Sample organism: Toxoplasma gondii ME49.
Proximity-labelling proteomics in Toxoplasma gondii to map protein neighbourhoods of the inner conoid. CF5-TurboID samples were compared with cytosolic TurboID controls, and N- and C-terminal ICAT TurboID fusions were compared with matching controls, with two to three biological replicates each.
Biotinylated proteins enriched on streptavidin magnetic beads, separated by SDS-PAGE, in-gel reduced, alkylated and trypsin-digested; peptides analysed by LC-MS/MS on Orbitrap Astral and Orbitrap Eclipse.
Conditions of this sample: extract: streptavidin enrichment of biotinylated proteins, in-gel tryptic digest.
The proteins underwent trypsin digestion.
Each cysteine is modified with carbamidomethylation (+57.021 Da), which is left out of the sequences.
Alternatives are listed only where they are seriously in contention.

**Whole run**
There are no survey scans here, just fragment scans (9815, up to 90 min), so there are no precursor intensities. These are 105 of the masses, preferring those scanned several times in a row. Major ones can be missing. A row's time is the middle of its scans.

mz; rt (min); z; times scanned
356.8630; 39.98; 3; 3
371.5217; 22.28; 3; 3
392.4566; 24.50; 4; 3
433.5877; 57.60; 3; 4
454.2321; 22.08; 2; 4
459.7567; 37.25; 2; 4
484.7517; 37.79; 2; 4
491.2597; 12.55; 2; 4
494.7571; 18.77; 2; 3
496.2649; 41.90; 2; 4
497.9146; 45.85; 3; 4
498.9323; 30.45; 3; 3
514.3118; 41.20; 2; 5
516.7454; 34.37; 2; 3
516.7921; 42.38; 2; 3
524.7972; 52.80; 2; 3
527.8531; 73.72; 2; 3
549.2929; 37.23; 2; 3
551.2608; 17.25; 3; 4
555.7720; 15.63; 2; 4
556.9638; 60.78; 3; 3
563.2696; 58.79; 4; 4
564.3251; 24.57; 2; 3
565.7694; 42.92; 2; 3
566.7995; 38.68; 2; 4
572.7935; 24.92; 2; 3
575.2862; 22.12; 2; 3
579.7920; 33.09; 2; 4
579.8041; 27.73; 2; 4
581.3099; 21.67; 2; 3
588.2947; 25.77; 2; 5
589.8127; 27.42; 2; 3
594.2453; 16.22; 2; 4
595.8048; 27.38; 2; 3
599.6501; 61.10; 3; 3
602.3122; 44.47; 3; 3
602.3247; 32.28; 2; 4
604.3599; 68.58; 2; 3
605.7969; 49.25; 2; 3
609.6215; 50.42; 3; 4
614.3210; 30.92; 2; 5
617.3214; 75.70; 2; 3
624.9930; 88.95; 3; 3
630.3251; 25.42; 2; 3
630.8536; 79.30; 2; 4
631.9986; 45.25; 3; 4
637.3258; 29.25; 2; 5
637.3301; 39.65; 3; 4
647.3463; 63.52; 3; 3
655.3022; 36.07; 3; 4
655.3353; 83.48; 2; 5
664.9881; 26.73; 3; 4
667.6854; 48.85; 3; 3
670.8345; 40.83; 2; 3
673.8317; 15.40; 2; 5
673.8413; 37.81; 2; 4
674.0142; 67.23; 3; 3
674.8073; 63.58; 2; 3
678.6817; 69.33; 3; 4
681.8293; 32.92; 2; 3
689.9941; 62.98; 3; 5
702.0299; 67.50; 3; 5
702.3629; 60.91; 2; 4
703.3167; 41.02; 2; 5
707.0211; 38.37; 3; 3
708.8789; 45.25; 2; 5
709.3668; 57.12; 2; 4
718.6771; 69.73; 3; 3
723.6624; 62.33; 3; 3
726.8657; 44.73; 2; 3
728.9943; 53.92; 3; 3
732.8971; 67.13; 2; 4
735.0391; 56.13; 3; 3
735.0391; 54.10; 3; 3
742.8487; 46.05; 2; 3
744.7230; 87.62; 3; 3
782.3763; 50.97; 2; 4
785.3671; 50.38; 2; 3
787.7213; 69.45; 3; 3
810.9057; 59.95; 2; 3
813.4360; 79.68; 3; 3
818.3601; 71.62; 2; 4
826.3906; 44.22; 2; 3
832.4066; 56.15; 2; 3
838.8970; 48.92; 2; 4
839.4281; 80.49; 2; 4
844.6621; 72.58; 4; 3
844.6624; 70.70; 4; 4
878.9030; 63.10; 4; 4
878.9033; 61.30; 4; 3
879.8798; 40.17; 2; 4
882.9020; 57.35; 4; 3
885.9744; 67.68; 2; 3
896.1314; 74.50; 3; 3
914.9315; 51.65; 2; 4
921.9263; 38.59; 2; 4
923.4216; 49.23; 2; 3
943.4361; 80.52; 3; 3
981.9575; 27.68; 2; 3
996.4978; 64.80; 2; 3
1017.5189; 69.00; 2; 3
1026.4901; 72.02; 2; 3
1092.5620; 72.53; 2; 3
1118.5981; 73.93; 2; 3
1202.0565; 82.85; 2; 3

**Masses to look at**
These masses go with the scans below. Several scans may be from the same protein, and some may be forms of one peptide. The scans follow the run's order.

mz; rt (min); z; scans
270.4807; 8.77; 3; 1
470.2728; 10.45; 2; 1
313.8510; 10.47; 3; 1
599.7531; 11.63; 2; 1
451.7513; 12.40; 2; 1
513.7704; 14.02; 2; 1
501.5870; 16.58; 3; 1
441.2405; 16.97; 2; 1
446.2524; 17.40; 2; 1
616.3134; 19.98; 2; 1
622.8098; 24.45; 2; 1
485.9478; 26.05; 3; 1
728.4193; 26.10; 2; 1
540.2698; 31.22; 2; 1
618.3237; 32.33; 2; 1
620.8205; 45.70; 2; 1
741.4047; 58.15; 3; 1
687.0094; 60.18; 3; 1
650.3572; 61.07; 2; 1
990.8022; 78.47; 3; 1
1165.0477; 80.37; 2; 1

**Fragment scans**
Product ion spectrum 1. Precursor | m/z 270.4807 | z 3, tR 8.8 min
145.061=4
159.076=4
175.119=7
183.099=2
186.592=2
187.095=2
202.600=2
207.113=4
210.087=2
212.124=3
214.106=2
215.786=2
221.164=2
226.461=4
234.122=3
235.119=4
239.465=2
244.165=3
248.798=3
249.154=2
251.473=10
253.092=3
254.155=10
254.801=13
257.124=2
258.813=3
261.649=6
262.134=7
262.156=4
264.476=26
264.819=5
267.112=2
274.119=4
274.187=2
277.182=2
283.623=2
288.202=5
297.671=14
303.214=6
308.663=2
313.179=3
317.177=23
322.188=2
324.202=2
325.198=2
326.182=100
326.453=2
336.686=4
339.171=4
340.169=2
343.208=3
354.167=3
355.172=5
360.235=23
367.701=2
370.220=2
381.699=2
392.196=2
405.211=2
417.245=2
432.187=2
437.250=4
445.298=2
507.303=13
Labelled peaks: y1 +R at 175.119, y2 +K at 303.214, y3 +G at 360.235, y4 +F at 507.303, y4²⁺ at 254.155, y5²⁺ +S at 297.671, y6²⁺ +G at 326.182, y7³⁺ +T at 251.473, b2 +GT at 159.076, y3-NH3 at 343.208, y6-H2O²⁺ at 317.177, y7-H2O²⁺ at 367.701, b5-H2O at 432.187, p-H2O³⁺ at 264.476, int(GS) at 145.061
Likeliest peptide: GTGSFGKR (secure)
Source protein: Ribosomal protein L37 (RPL37, A0A125YUV2)

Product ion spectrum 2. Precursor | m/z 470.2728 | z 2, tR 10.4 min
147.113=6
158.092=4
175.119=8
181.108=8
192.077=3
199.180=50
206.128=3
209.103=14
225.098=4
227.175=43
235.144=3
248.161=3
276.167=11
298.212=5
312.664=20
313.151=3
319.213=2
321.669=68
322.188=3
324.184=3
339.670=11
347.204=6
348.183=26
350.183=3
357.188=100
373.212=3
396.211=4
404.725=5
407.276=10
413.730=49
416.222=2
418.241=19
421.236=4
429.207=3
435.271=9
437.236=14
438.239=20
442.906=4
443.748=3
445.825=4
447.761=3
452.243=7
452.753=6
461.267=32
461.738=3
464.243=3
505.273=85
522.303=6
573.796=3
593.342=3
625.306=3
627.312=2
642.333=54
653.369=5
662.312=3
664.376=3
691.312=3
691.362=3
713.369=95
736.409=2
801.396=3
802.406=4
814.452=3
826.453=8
Labelled peaks: y1 +R at 175.119, y2 +T at 276.167, y3 +A at 347.204, y4 +A at 418.241, y5 +S at 505.273, y6 +H at 642.333, y6²⁺ at 321.669, y7 +A at 713.369, y7²⁺ at 357.188, y8 +L at 826.453, y8²⁺ at 413.730, b2 +LL at 227.175, b3 +A at 298.212, b4 +H at 435.271, b5 +S at 522.303, b6 +A at 593.342, b7 +A at 664.376, y1-NH3 at 158.092, y6-NH3 at 625.306, y6-H2O²⁺ at 312.664, y7-H2O²⁺ at 348.183, y8-H2O²⁺ at 404.725, a2 at 199.180, a4 at 407.276, p-H2O²⁺ at 461.267, int(AH-CO) at 181.108, int(AH) at 209.103, int(HS) at 225.098, int(LAH) at 322.188
Likeliest peptide: LLAHSAATR (secure)
Source protein: CID domain-containing protein (TGME49_272760, S8EYU4)

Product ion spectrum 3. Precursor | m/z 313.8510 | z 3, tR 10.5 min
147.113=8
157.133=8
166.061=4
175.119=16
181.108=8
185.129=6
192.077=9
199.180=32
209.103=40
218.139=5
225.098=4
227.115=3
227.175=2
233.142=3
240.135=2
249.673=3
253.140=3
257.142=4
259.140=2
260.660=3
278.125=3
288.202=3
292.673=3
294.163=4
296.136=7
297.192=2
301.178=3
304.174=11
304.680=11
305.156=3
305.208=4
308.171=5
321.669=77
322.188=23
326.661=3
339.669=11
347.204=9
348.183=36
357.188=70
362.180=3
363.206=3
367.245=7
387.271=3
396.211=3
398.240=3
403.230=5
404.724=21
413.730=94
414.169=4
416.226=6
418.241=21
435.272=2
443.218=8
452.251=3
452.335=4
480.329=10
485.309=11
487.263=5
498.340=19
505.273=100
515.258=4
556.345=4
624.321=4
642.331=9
Same neutral mass as scan 2, at another charge and at about the same time. Recurring here: scan 2's y1, y3, y4, y5, y6, y6²⁺, y7²⁺ and y8²⁺.
Labelled peaks: y1 +R at 175.119, y3 +AT at 347.204, y4 +A at 418.241, y5 +S at 505.273, y5²⁺ at 253.140, y6 +H at 642.331, y6²⁺ at 321.669, y7²⁺ +A at 357.188, y8²⁺ +L at 413.730, b2 +LL at 227.175, b4 +AH at 435.272, b4²⁺ at 218.139, y2-NH3 at 259.140, y5-H2O at 487.263, y6-H2O at 624.321, y7-H2O²⁺ at 348.183, y8-H2O²⁺ at 404.724, a2 at 199.180, p-NH3³⁺ at 308.171, int(LA-CO) at 157.133, int(AH-CO) at 181.108, int(LA) at 185.129, int(AH) at 209.103, int(HS) at 225.098, int(AHS-H2O) at 278.125, int(AHS) at 296.136, int(LAH) at 322.188
Likeliest peptide: LLAHSAATR (secure)
Source protein: CID domain-containing protein (TGME49_272760, S8EYU4)

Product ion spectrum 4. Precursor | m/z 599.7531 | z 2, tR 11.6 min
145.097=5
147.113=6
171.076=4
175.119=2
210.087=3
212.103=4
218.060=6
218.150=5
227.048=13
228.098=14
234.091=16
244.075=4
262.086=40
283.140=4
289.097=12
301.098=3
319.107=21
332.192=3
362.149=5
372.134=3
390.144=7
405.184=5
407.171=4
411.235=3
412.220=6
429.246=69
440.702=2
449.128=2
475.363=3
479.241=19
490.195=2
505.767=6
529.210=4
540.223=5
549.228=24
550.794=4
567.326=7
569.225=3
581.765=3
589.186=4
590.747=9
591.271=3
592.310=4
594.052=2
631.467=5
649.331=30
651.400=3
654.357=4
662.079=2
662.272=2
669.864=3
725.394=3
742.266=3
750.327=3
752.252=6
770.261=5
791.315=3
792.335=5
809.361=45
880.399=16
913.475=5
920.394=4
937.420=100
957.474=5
Labelled peaks: y1 +K at 147.113, y2 +A at 218.150, y3 +N at 332.192, y4 +P at 429.246, y5 +Y at 592.310, y6 +G at 649.331, y7 +C at 809.361, y7²⁺ at 405.184, y8 +A at 880.399, y8²⁺ at 440.702, y9 +G at 937.420, y10²⁺ +C at 549.228, b2 +TC at 262.086, b3 +G at 319.107, b4 +A at 390.144, b7 +CGY at 770.261, y4-H2O at 411.235, y4-NH3 at 412.220, y7-NH3 at 792.335, y9-NH3 at 920.394, b2-H2O at 244.075, b3-H2O at 301.098, b4-H2O at 372.134, b6-H2O at 589.186, b7-H2O at 752.252, a2 at 234.091, a4 at 362.149, a7 at 742.266, p-H2O²⁺ at 590.747, int(PN) at 212.103, int(CG) at 218.060, int(PNA) at 283.140, int(CGA) at 289.097, int(CGAC) at 449.128
Likeliest peptide: TCGACGYPNAK (secure)
Source protein: Ribosomal protein L37 (RPL37, A0A125YUV2)

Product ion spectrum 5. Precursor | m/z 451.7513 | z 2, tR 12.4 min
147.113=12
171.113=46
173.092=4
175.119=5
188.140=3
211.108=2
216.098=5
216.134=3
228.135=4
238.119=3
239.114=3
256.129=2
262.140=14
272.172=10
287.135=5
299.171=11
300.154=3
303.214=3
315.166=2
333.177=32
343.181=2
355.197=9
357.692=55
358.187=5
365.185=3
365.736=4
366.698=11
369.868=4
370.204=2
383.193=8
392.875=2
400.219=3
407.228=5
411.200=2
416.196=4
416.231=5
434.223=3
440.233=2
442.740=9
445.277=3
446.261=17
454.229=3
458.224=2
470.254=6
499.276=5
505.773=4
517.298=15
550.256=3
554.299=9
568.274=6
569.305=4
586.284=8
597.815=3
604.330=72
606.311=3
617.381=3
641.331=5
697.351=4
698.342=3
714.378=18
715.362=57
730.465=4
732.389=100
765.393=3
Labelled peaks: y1 +K at 147.113, y2 +D at 262.140, y3 +A at 333.177, y4 +I at 446.261, y5 +A at 517.298, y6 +S at 604.330, y7 +Q at 732.389, y7²⁺ at 366.698, y8²⁺ +V at 416.231, b2 +AV at 171.113, b3 +Q at 299.171, y3-H2O at 315.166, y7-H2O at 714.378, y7-NH3 at 715.362, y7-H2O²⁺ at 357.692, y7-NH3²⁺ at 358.187, y8-H2O²⁺ at 407.228, int(QS) at 216.098, int(VQ) at 228.135, int(QSA) at 287.135, int(IAD) at 300.154, int(QSAI) at 400.219
Likeliest peptide: AVQSAIADK (secure)
Source protein: CID domain-containing protein (TGME49_272760, S8EYU4)

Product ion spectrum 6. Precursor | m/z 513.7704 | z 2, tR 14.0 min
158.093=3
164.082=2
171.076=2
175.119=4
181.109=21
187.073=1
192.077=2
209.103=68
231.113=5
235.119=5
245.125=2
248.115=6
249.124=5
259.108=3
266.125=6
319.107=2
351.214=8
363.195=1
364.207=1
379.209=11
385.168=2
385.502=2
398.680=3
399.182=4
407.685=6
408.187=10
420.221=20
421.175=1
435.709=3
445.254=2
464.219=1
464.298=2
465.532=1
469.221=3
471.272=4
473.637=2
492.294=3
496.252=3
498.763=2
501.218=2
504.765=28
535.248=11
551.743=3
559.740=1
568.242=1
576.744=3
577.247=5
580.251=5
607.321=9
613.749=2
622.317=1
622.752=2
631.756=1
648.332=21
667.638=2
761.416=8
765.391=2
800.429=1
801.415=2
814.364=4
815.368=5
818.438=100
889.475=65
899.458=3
Labelled peaks: y1 +R at 175.119, y4 +ASS at 420.221, y5 +D at 535.248, y6 +L at 648.332, y7 +I at 761.416, y8 +G at 818.438, y9 +A at 889.475, b2 +HA at 209.103, b3 +G at 266.125, b4 +I at 379.209, b5 +L at 492.294, b6 +D at 607.321, b8 +AS at 765.391, y1-NH3 at 158.093, y2-NH3 at 245.125, y8-H2O at 800.429, y8-NH3 at 801.415, b3-H2O at 248.115, a2 at 181.109, a4 at 351.214, a5 at 464.298, p-H2O²⁺ at 504.765, int(DA) at 187.073
Likeliest peptide: HAGILDASSR (secure)
Source protein: CID domain-containing protein (TGME49_272760, S8EYU4)

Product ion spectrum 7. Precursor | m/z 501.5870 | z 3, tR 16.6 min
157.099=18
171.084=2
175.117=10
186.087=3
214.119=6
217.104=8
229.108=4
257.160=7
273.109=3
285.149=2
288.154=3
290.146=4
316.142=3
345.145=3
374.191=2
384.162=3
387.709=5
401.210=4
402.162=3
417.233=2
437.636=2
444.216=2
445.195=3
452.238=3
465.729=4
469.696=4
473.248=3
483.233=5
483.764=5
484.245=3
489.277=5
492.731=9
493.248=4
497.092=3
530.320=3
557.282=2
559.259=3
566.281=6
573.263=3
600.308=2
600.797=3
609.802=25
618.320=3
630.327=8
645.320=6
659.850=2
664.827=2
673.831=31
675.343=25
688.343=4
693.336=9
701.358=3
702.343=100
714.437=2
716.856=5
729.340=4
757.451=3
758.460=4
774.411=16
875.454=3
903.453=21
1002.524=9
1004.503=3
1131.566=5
Labelled peaks: y1 +R at 175.117, y2 +D at 290.146, y4 +AK at 489.277, y5 +E at 618.320, y6 +G at 675.343, y7 +V at 774.411, y7²⁺ at 387.709, y8 +E at 903.453, y9 +V at 1002.524, y10 +E at 1131.566, y10²⁺ at 566.281, y11²⁺ +S at 609.802, y12²⁺ +A at 645.320, y13²⁺ +G at 673.831, y14²⁺ +G at 702.343, b2 +VG at 157.099, b3 +G at 214.119, b8 at 729.340, b14²⁺ at 664.827, y3-NH3 at 401.210, y9-NH3²⁺ at 493.248, y10-H2O²⁺ at 557.282, y11-H2O²⁺ at 600.797, y14-H2O²⁺ at 693.336, int(GGA) at 186.087, int(SEVE) at 445.195
Likeliest peptide: VGGASEVEVGEAKDR (secure)
Source protein: Heat shock protein HSP60 (HSP60, A0A125YNH2)

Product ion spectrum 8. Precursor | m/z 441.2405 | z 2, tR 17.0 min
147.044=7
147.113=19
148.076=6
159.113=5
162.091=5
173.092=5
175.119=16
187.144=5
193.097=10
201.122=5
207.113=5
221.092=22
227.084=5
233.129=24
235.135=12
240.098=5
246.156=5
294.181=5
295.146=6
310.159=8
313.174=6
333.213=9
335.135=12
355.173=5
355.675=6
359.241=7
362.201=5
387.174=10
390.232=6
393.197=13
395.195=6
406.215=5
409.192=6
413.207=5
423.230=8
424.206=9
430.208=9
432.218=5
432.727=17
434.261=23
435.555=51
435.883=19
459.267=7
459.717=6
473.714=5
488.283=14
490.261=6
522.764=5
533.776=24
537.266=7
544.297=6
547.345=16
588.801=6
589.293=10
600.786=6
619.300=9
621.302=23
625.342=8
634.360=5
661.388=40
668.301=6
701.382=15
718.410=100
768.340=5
Labelled peaks: y1 +K at 147.113, y3 +SV at 333.213, y4 +T at 434.261, y5 +I at 547.345, y6 +N at 661.388, y7 +G at 718.410, b2 +YG at 221.092, b3 +N at 335.135, y7-NH3 at 701.382, b4-H2O at 430.208, a2 at 193.097, p-NH3²⁺ at 432.727
Likeliest peptide: YGNITSVK (secure)
Source protein: RNA recognition motif-containing protein (TGME49_240710, S8FAJ1)

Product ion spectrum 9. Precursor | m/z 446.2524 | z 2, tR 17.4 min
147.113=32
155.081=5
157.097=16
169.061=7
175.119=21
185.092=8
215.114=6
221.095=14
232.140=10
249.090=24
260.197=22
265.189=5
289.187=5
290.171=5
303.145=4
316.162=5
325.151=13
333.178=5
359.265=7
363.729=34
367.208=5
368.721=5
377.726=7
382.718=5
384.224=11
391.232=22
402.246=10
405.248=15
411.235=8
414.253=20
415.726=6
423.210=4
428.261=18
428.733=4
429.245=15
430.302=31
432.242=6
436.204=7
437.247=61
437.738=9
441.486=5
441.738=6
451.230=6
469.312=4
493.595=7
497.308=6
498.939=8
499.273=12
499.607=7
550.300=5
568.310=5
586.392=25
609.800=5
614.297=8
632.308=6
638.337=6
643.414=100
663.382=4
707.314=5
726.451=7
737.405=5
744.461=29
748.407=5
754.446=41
Labelled peaks: y1 +K at 147.113, y2 +I at 260.197, y3 +V at 359.265, y4 +A at 430.302, y5²⁺ +V at 265.189, y6 +G at 586.392, y7 +G at 643.414, y8 +T at 744.461, b2 +M(ox)T at 249.090, b7 at 632.308, y8-H2O at 726.451, y8-H2O²⁺ at 363.729, b2-CH4SO at 185.092, b7-CH4SO at 568.310, b7-H2O at 614.297, a2 at 221.095, p-CH4SO²⁺ at 414.253, p-H2O²⁺ at 437.247, p-NH3²⁺ at 437.738, int(GV) at 157.097
Likeliest peptide: M(ox)TGGVAVIK (secure)
Source protein: Heat shock protein HSP60 (HSP60, A0A125YNH2)

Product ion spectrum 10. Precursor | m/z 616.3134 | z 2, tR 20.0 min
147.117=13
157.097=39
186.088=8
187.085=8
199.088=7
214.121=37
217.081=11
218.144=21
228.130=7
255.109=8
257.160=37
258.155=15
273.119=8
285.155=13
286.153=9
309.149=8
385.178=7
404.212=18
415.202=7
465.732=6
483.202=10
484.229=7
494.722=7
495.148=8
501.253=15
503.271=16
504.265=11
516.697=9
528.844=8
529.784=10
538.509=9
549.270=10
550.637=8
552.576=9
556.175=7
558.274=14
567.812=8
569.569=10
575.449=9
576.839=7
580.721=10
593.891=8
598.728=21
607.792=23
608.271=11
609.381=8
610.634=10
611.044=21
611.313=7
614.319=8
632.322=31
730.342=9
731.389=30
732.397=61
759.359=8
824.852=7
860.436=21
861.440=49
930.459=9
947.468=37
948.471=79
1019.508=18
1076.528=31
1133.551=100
Relative to scan 7, this peptide measures about 271.13 Da lighter. Recurring here: scan 7's b2 and b3. Moved by the same mass: scan 7's y6 to 404.212 (y4 here), y8 to 632.322 (y6 here), y9 to 731.389 (y7 here), y10 to 860.436 (y8 here).
Labelled peaks: y4 at 404.212, y6 +EV at 632.322, y7 +V at 731.389, y8 +E at 860.436, y9 +S at 947.468, b2 +VG at 157.097, b3 +G at 214.121, b4 +A at 285.155, y6-H2O at 614.319, a4 at 257.160, p-NH3²⁺ at 607.792, int(GGA) at 186.088, int(GGAS) at 273.119
Likeliest peptide: VGGASEVEVGEAK (secure)
Source protein: Heat shock protein HSP60 (HSP60, A0A125YNH2)

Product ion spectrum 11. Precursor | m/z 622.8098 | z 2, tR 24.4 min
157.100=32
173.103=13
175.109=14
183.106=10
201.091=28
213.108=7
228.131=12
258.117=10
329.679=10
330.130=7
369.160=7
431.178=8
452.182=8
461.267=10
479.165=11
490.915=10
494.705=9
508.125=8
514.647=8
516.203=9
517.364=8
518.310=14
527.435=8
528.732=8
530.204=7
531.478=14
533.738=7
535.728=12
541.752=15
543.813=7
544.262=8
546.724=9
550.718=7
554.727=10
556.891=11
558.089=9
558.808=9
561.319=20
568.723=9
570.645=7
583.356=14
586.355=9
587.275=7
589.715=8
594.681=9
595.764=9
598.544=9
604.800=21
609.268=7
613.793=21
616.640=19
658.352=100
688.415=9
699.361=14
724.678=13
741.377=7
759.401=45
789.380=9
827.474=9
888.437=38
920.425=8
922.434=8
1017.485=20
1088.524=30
Labelled peaks: y6 at 658.352, y6²⁺ at 329.679, y7 +T at 759.401, y8 +E at 888.437, y9 +E at 1017.485, y10 +A at 1088.524, b2 +GV at 157.100, b3 +A at 228.131, b6 +EET at 587.275, int(AEE) at 330.130, int(AEET) at 431.178
Likeliest peptide: GVAEETPGTLDR (probable)
Source protein: RNA recognition motif-containing protein (TGME49_240710, S8FAJ1)

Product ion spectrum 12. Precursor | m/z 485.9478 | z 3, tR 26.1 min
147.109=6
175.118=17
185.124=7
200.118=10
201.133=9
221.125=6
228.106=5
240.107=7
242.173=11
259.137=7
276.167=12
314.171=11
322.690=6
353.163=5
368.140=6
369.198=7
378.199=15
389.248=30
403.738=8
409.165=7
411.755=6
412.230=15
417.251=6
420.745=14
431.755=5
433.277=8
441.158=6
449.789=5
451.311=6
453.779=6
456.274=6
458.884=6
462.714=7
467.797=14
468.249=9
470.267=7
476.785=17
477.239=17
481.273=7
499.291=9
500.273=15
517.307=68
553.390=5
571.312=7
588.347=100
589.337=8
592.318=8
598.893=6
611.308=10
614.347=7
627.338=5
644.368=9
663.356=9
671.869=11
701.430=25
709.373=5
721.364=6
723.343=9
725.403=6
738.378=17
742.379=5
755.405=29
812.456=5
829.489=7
Labelled peaks: y1 +R at 175.118, y2 +T at 276.167, y3 +L at 389.248, y4 +Q at 517.307, y5 +A at 588.347, y6 +L at 701.430, y7 +Q at 829.489, y11²⁺ at 671.869, b4 at 499.291, b5 +Q at 627.338, b5²⁺ at 314.171, b6 +Q at 755.405, b6²⁺ at 378.199, b8²⁺ +LA at 470.267, y2-NH3 at 259.137, y4-NH3 at 500.273, y5-NH3 at 571.312, y7-NH3 at 812.456, y11-NH3²⁺ at 663.356, b4-H2O at 481.273, b6-NH3 at 738.378, b6-H2O²⁺ at 369.198
Likeliest peptide: LKQEQQLAQLTR (secure)
Source protein: CID domain-containing protein (TGME49_272760, S8EYU4)

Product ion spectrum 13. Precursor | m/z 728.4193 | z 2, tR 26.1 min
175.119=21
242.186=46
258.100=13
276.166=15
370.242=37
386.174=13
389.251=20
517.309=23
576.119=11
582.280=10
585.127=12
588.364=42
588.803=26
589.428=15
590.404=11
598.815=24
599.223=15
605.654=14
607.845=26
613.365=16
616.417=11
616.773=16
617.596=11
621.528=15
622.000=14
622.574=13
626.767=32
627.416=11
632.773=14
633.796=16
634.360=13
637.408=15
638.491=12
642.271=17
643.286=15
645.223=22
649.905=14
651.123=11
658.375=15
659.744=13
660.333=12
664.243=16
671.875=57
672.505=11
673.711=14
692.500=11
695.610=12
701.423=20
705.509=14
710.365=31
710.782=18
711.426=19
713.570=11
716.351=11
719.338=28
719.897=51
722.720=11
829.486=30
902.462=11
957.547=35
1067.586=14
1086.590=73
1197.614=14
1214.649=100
The same neutral mass as scan 12, at another charge and at about the same time. Shared peaks include that scan's y1, y2, y3, y4, y6, y7 and y11²⁺.
Labelled peaks: y1 +R at 175.119, y2 +T at 276.166, y3 +L at 389.251, y4 +Q at 517.309, y6 +LA at 701.423, y7 +Q at 829.486, y8 +Q at 957.547, y9 +E at 1086.590, y10 +Q at 1214.649, y11²⁺ +K at 671.875, b2 +LK at 242.186, b3 +Q at 370.242, b9 at 1067.586, y10-NH3 at 1197.614, p-NH3²⁺ at 719.897
Likeliest peptide: LKQEQQLAQLTR (secure)
Source protein: CID domain-containing protein (TGME49_272760, S8EYU4)

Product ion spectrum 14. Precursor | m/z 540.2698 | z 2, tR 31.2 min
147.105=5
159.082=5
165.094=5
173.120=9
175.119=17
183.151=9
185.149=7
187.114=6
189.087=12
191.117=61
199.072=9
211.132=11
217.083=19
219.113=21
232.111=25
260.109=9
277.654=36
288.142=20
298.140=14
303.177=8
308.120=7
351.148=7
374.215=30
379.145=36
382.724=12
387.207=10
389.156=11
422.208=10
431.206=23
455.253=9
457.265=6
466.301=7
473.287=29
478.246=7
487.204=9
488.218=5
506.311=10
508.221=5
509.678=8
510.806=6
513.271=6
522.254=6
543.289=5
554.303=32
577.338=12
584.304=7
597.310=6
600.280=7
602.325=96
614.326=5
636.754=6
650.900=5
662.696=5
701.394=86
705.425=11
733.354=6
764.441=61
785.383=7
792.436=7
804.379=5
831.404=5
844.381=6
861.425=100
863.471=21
Labelled peaks: y1 +R at 175.119, y2 +Q at 303.177, y3 +A at 374.215, y4 +V at 473.287, y5 +E at 602.325, y6 +V at 701.394, y7 +C at 861.425, b2 +AF at 219.113, b3 +C at 379.145, y7-H2O²⁺ at 422.208, a2 at 191.117, a3 at 351.148, int(CVEV) at 488.218
Likeliest peptide: AFCVEVAQR (secure)
Source protein: CID domain-containing protein (TGME49_272760, S8EYU4)

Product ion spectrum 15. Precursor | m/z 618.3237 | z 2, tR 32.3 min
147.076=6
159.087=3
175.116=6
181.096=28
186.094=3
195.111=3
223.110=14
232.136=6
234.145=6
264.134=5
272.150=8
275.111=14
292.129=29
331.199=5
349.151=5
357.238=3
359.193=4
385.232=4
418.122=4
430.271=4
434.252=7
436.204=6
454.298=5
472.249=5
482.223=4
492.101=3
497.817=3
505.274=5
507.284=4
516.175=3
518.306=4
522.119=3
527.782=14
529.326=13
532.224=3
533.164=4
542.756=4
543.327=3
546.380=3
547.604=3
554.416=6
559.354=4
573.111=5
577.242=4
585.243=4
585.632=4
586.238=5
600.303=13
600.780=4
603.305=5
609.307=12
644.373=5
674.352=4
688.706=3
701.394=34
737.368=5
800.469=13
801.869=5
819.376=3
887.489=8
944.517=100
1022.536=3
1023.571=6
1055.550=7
Labelled peaks: y1 +R at 175.116, y2 +G at 232.136, y4 +VV at 430.271, y6 +DV at 644.373, y7 +G at 701.394, y8 +V at 800.469, y9 +S at 887.489, y10 +G at 944.517, b2 +YQ at 292.129, b3 +G at 349.151, y11-NH3 at 1055.550, y11-H2O²⁺ at 527.782, a2 at 264.134, p-H2O²⁺ at 609.307
Likeliest peptide: YQGSVGDVVVGR (secure)
Source protein: Exosome component 2, putative (TGME49_224860, S8G5N6)

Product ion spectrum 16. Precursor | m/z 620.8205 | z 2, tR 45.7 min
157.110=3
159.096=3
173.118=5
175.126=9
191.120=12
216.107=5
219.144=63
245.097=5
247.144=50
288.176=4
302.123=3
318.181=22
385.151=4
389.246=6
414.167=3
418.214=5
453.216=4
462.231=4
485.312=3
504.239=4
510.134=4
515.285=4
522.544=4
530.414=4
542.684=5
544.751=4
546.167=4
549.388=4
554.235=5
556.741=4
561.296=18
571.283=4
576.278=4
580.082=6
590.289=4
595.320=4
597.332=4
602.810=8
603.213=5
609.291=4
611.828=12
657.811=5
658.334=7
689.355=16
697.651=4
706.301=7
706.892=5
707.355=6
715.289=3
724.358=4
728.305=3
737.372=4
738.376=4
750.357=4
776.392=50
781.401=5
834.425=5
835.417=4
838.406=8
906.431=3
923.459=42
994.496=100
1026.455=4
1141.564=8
Labelled peaks: y3 +TLR at 389.246, y5 +GD at 561.296, y6 +Q at 689.355, y7 +S at 776.392, y8 +F at 923.459, y8²⁺ at 462.231, y9 +A at 994.496, y10 +F at 1141.564, y10²⁺ at 571.283, b2 +VF at 247.144, b3 +A at 318.181, b7 at 737.372, y1-H2O at 157.110, y8-NH3 at 906.431, int(FAFS) at 453.216
Likeliest peptide: VFAFSQGDTLR (secure)
Source protein: RNA recognition motif-containing protein (TGME49_240710, S8FAJ1)

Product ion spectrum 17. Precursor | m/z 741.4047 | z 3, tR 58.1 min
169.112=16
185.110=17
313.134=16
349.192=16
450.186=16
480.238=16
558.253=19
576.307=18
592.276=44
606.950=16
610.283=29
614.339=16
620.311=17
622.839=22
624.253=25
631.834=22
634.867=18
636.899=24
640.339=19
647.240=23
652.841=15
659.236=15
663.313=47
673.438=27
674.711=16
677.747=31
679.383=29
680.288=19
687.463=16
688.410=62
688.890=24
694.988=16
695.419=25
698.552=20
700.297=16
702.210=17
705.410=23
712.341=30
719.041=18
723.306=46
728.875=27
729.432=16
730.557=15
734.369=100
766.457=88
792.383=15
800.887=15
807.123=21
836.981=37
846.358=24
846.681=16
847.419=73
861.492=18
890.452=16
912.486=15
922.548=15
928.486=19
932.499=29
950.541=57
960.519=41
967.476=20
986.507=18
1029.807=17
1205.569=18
Labelled peaks: y3 +AMK at 349.192, y6 +GGE at 592.276, y7 +A at 663.313, y10 +LLA at 960.519, y15²⁺ at 728.875, b7 at 695.419, b8 +A at 766.457, b10 +PS at 950.541, b13-H2O²⁺ at 622.839, b14-H2O²⁺ at 679.383, a10 at 922.548
Likeliest peptide: SVGRPVVAPSPSQLLAAGGEAMK (probable)
Source protein: RNA recognition motif-containing protein (TGME49_240710, S8FAJ1)

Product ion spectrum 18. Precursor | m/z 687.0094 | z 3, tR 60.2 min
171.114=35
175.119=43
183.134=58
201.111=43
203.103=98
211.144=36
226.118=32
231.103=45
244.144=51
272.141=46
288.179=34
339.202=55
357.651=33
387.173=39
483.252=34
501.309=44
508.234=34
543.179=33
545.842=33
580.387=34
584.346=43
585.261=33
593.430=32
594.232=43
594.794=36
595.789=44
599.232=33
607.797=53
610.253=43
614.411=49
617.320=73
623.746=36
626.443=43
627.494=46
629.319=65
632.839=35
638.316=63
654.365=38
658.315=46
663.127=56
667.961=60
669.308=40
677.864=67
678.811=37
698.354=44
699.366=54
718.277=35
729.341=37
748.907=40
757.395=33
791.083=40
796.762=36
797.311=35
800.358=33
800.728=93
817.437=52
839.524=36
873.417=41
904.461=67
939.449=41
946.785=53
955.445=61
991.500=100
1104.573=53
Labelled peaks: y1 +R at 175.119, y5 at 501.309, y8 +MGQ at 817.437, y9 +S at 904.461, y10 +S at 991.500, y11 +L at 1104.573, b9 at 955.445, y15-NH3²⁺ at 748.907, b6-H2O at 599.232, a2 at 203.103
Likeliest peptide: TEAEDAPLQLSSMGQAAALR (probable)
Source protein: RNA recognition motif-containing protein (TGME49_240710, S8FAJ1)

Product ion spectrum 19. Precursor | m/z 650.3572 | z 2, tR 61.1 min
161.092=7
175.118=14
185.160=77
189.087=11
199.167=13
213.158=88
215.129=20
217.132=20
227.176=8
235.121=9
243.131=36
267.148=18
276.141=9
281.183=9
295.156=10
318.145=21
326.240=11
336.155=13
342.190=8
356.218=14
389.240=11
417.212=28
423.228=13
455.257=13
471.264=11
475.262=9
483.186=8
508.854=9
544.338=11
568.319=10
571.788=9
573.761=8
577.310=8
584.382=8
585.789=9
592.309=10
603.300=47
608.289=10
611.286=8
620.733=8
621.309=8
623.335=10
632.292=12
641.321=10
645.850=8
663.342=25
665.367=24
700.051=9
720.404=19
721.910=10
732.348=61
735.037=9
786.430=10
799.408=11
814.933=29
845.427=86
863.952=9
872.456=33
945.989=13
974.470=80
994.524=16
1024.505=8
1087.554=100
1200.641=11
Labelled peaks: y1 +R at 175.118, y4 +WNQ at 603.300, y5 +E at 732.348, y6 +L at 845.427, y7 +E at 974.470, y8 +L at 1087.554, y9 +L at 1200.641, b2 +VL at 213.158, b3 +L at 326.240, y9-NH3²⁺ at 592.309, int(LLE) at 356.218
Likeliest peptide: VLLELEWNQR (secure)
Source protein: CID domain-containing protein (TGME49_272760, S8EYU4)

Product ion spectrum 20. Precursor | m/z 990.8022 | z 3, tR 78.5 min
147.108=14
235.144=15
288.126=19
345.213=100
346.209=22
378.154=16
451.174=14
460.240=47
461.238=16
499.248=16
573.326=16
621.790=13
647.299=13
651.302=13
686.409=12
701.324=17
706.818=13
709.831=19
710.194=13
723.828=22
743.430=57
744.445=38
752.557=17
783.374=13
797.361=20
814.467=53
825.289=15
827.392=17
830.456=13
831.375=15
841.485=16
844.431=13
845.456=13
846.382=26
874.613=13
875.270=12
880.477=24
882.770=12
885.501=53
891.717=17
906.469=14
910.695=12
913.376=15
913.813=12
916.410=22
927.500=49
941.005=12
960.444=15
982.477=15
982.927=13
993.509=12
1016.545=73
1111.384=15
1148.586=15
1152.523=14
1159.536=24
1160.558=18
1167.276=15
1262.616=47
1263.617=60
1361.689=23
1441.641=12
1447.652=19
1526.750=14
Labelled peaks: y3 +PTK at 345.213, y4 +D at 460.240, y5 +I at 573.326, y6 +I at 686.409, y7 +G at 743.430, y8 +A at 814.467, y9 +A at 885.501, y10 +M at 1016.545, y12 +DM at 1262.616, y13 +V at 1361.689, y15²⁺ +EY at 827.392, b9 at 960.444, b11 +AQ at 1159.536, b14²⁺ +TGE at 723.828, b12-H2O²⁺ at 621.790, b16-NH3²⁺ at 846.382, y12 13C at 1263.617
Likeliest peptide: EADPTKGFNAQTGEYVDMMAAGIIDPTK (secure)
Source protein: Heat shock protein HSP60 (HSP60, A0A125YNH2)

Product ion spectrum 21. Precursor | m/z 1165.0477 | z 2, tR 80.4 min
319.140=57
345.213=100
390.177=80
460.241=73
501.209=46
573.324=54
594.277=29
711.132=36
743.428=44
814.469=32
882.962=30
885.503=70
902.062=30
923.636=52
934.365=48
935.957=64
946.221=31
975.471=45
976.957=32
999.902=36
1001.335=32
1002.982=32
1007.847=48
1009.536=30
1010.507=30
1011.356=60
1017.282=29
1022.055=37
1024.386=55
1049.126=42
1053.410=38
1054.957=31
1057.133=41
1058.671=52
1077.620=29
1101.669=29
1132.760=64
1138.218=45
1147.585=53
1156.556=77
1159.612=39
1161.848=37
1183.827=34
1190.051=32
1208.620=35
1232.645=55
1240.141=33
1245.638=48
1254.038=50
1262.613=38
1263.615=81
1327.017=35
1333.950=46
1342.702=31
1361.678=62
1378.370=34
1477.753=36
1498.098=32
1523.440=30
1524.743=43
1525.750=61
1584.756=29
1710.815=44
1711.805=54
Against scan 20, this peptide measures about 641.30 Da lighter. Recurring here: that scan's y3, y4, y5, y7, y8, y9, y12 and y13. Moved by the same mass: scan 20's b9 to 319.140 (b3 here).
Labelled peaks: y3 +PTK at 345.213, y4 +D at 460.241, y5 +I at 573.324, y7 +GI at 743.428, y8 +A at 814.469, y9 +A at 885.503, y11 +MM at 1147.585, y12 +D at 1262.613, y13 +V at 1361.678, y14 +Y at 1524.743, y16 +GE at 1710.815, b3 +GFN at 319.140, b4 +A at 390.177, b5-NH3 at 501.209, y14 13C at 1525.750, y16 13C at 1711.805
Likeliest peptide: GFNAQTGEYVDMMAAGIIDPTK (secure)
Source protein: Heat shock protein HSP60 (HSP60, A0A125YNH2)

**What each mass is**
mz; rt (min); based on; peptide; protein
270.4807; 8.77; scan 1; GTGSFGKR; RPL37
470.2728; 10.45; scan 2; LLAHSAATR; CID domain-containing protein (S8EYU4)
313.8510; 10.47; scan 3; LLAHSAATR; CID domain-containing protein (S8EYU4)
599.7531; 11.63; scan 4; TCGACGYPNAK; RPL37
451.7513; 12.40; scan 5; AVQSAIADK; CID domain-containing protein (S8EYU4)
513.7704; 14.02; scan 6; HAGILDASSR; CID domain-containing protein (S8EYU4)
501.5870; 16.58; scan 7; VGGASEVEVGEAKDR; HSP60
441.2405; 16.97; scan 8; YGNITSVK; RNA recognition motif-containing protein (S8FAJ1)
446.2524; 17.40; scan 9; M(ox)TGGVAVIK; HSP60
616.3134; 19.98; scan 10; VGGASEVEVGEAK; HSP60
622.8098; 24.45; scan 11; GVAEETPGTLDR; RNA recognition motif-containing protein (S8FAJ1)
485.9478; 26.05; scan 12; LKQEQQLAQLTR; CID domain-containing protein (S8EYU4)
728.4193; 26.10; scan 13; LKQEQQLAQLTR; CID domain-containing protein (S8EYU4)
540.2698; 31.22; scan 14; AFCVEVAQR; CID domain-containing protein (S8EYU4)
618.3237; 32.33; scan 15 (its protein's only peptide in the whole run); YQGSVGDVVVGR; Exosome component 2, putative (S8G5N6) (rests on one peptide)
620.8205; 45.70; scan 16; VFAFSQGDTLR; RNA recognition motif-containing protein (S8FAJ1)
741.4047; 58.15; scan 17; SVGRPVVAPSPSQLLAAGGEAMK; RNA recognition motif-containing protein (S8FAJ1)
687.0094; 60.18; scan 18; TEAEDAPLQLSSMGQAAALR; RNA recognition motif-containing protein (S8FAJ1)
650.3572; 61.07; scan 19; VLLELEWNQR; CID domain-containing protein (S8EYU4)
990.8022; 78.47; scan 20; EADPTKGFNAQTGEYVDMMAAGIIDPTK; HSP60
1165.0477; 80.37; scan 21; GFNAQTGEYVDMMAAGIIDPTK; HSP60

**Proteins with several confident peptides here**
- Scans 1 and 4: 2 peptides of Ribosomal protein L37 (RPL37, A0A125YUV2). These scans cover residues 7-14 and 36-46 of its 98 residues.
- Scans 2, 3, 5, 6, 12, 13, 14 and 19: 6 peptides of CID domain-containing protein (TGME49_272760, S8EYU4). These scans cover residues 182-200, 345-353, 358-369, 414-422 and 427-436 of its 545 residues.
- Scans 7, 9, 10, 20 and 21: 5 peptides of Heat shock protein HSP60 (HSP60, A0A125YNH2). These scans cover residues 396-419 and 496-523 of its 575 residues.
- Scans 8, 11, 16, 17 and 18: 5 peptides of RNA recognition motif-containing protein (TGME49_240710, S8FAJ1). These scans cover residues 203-210, 261-283, 396-406, 718-737 and 784-795 of its 929 residues.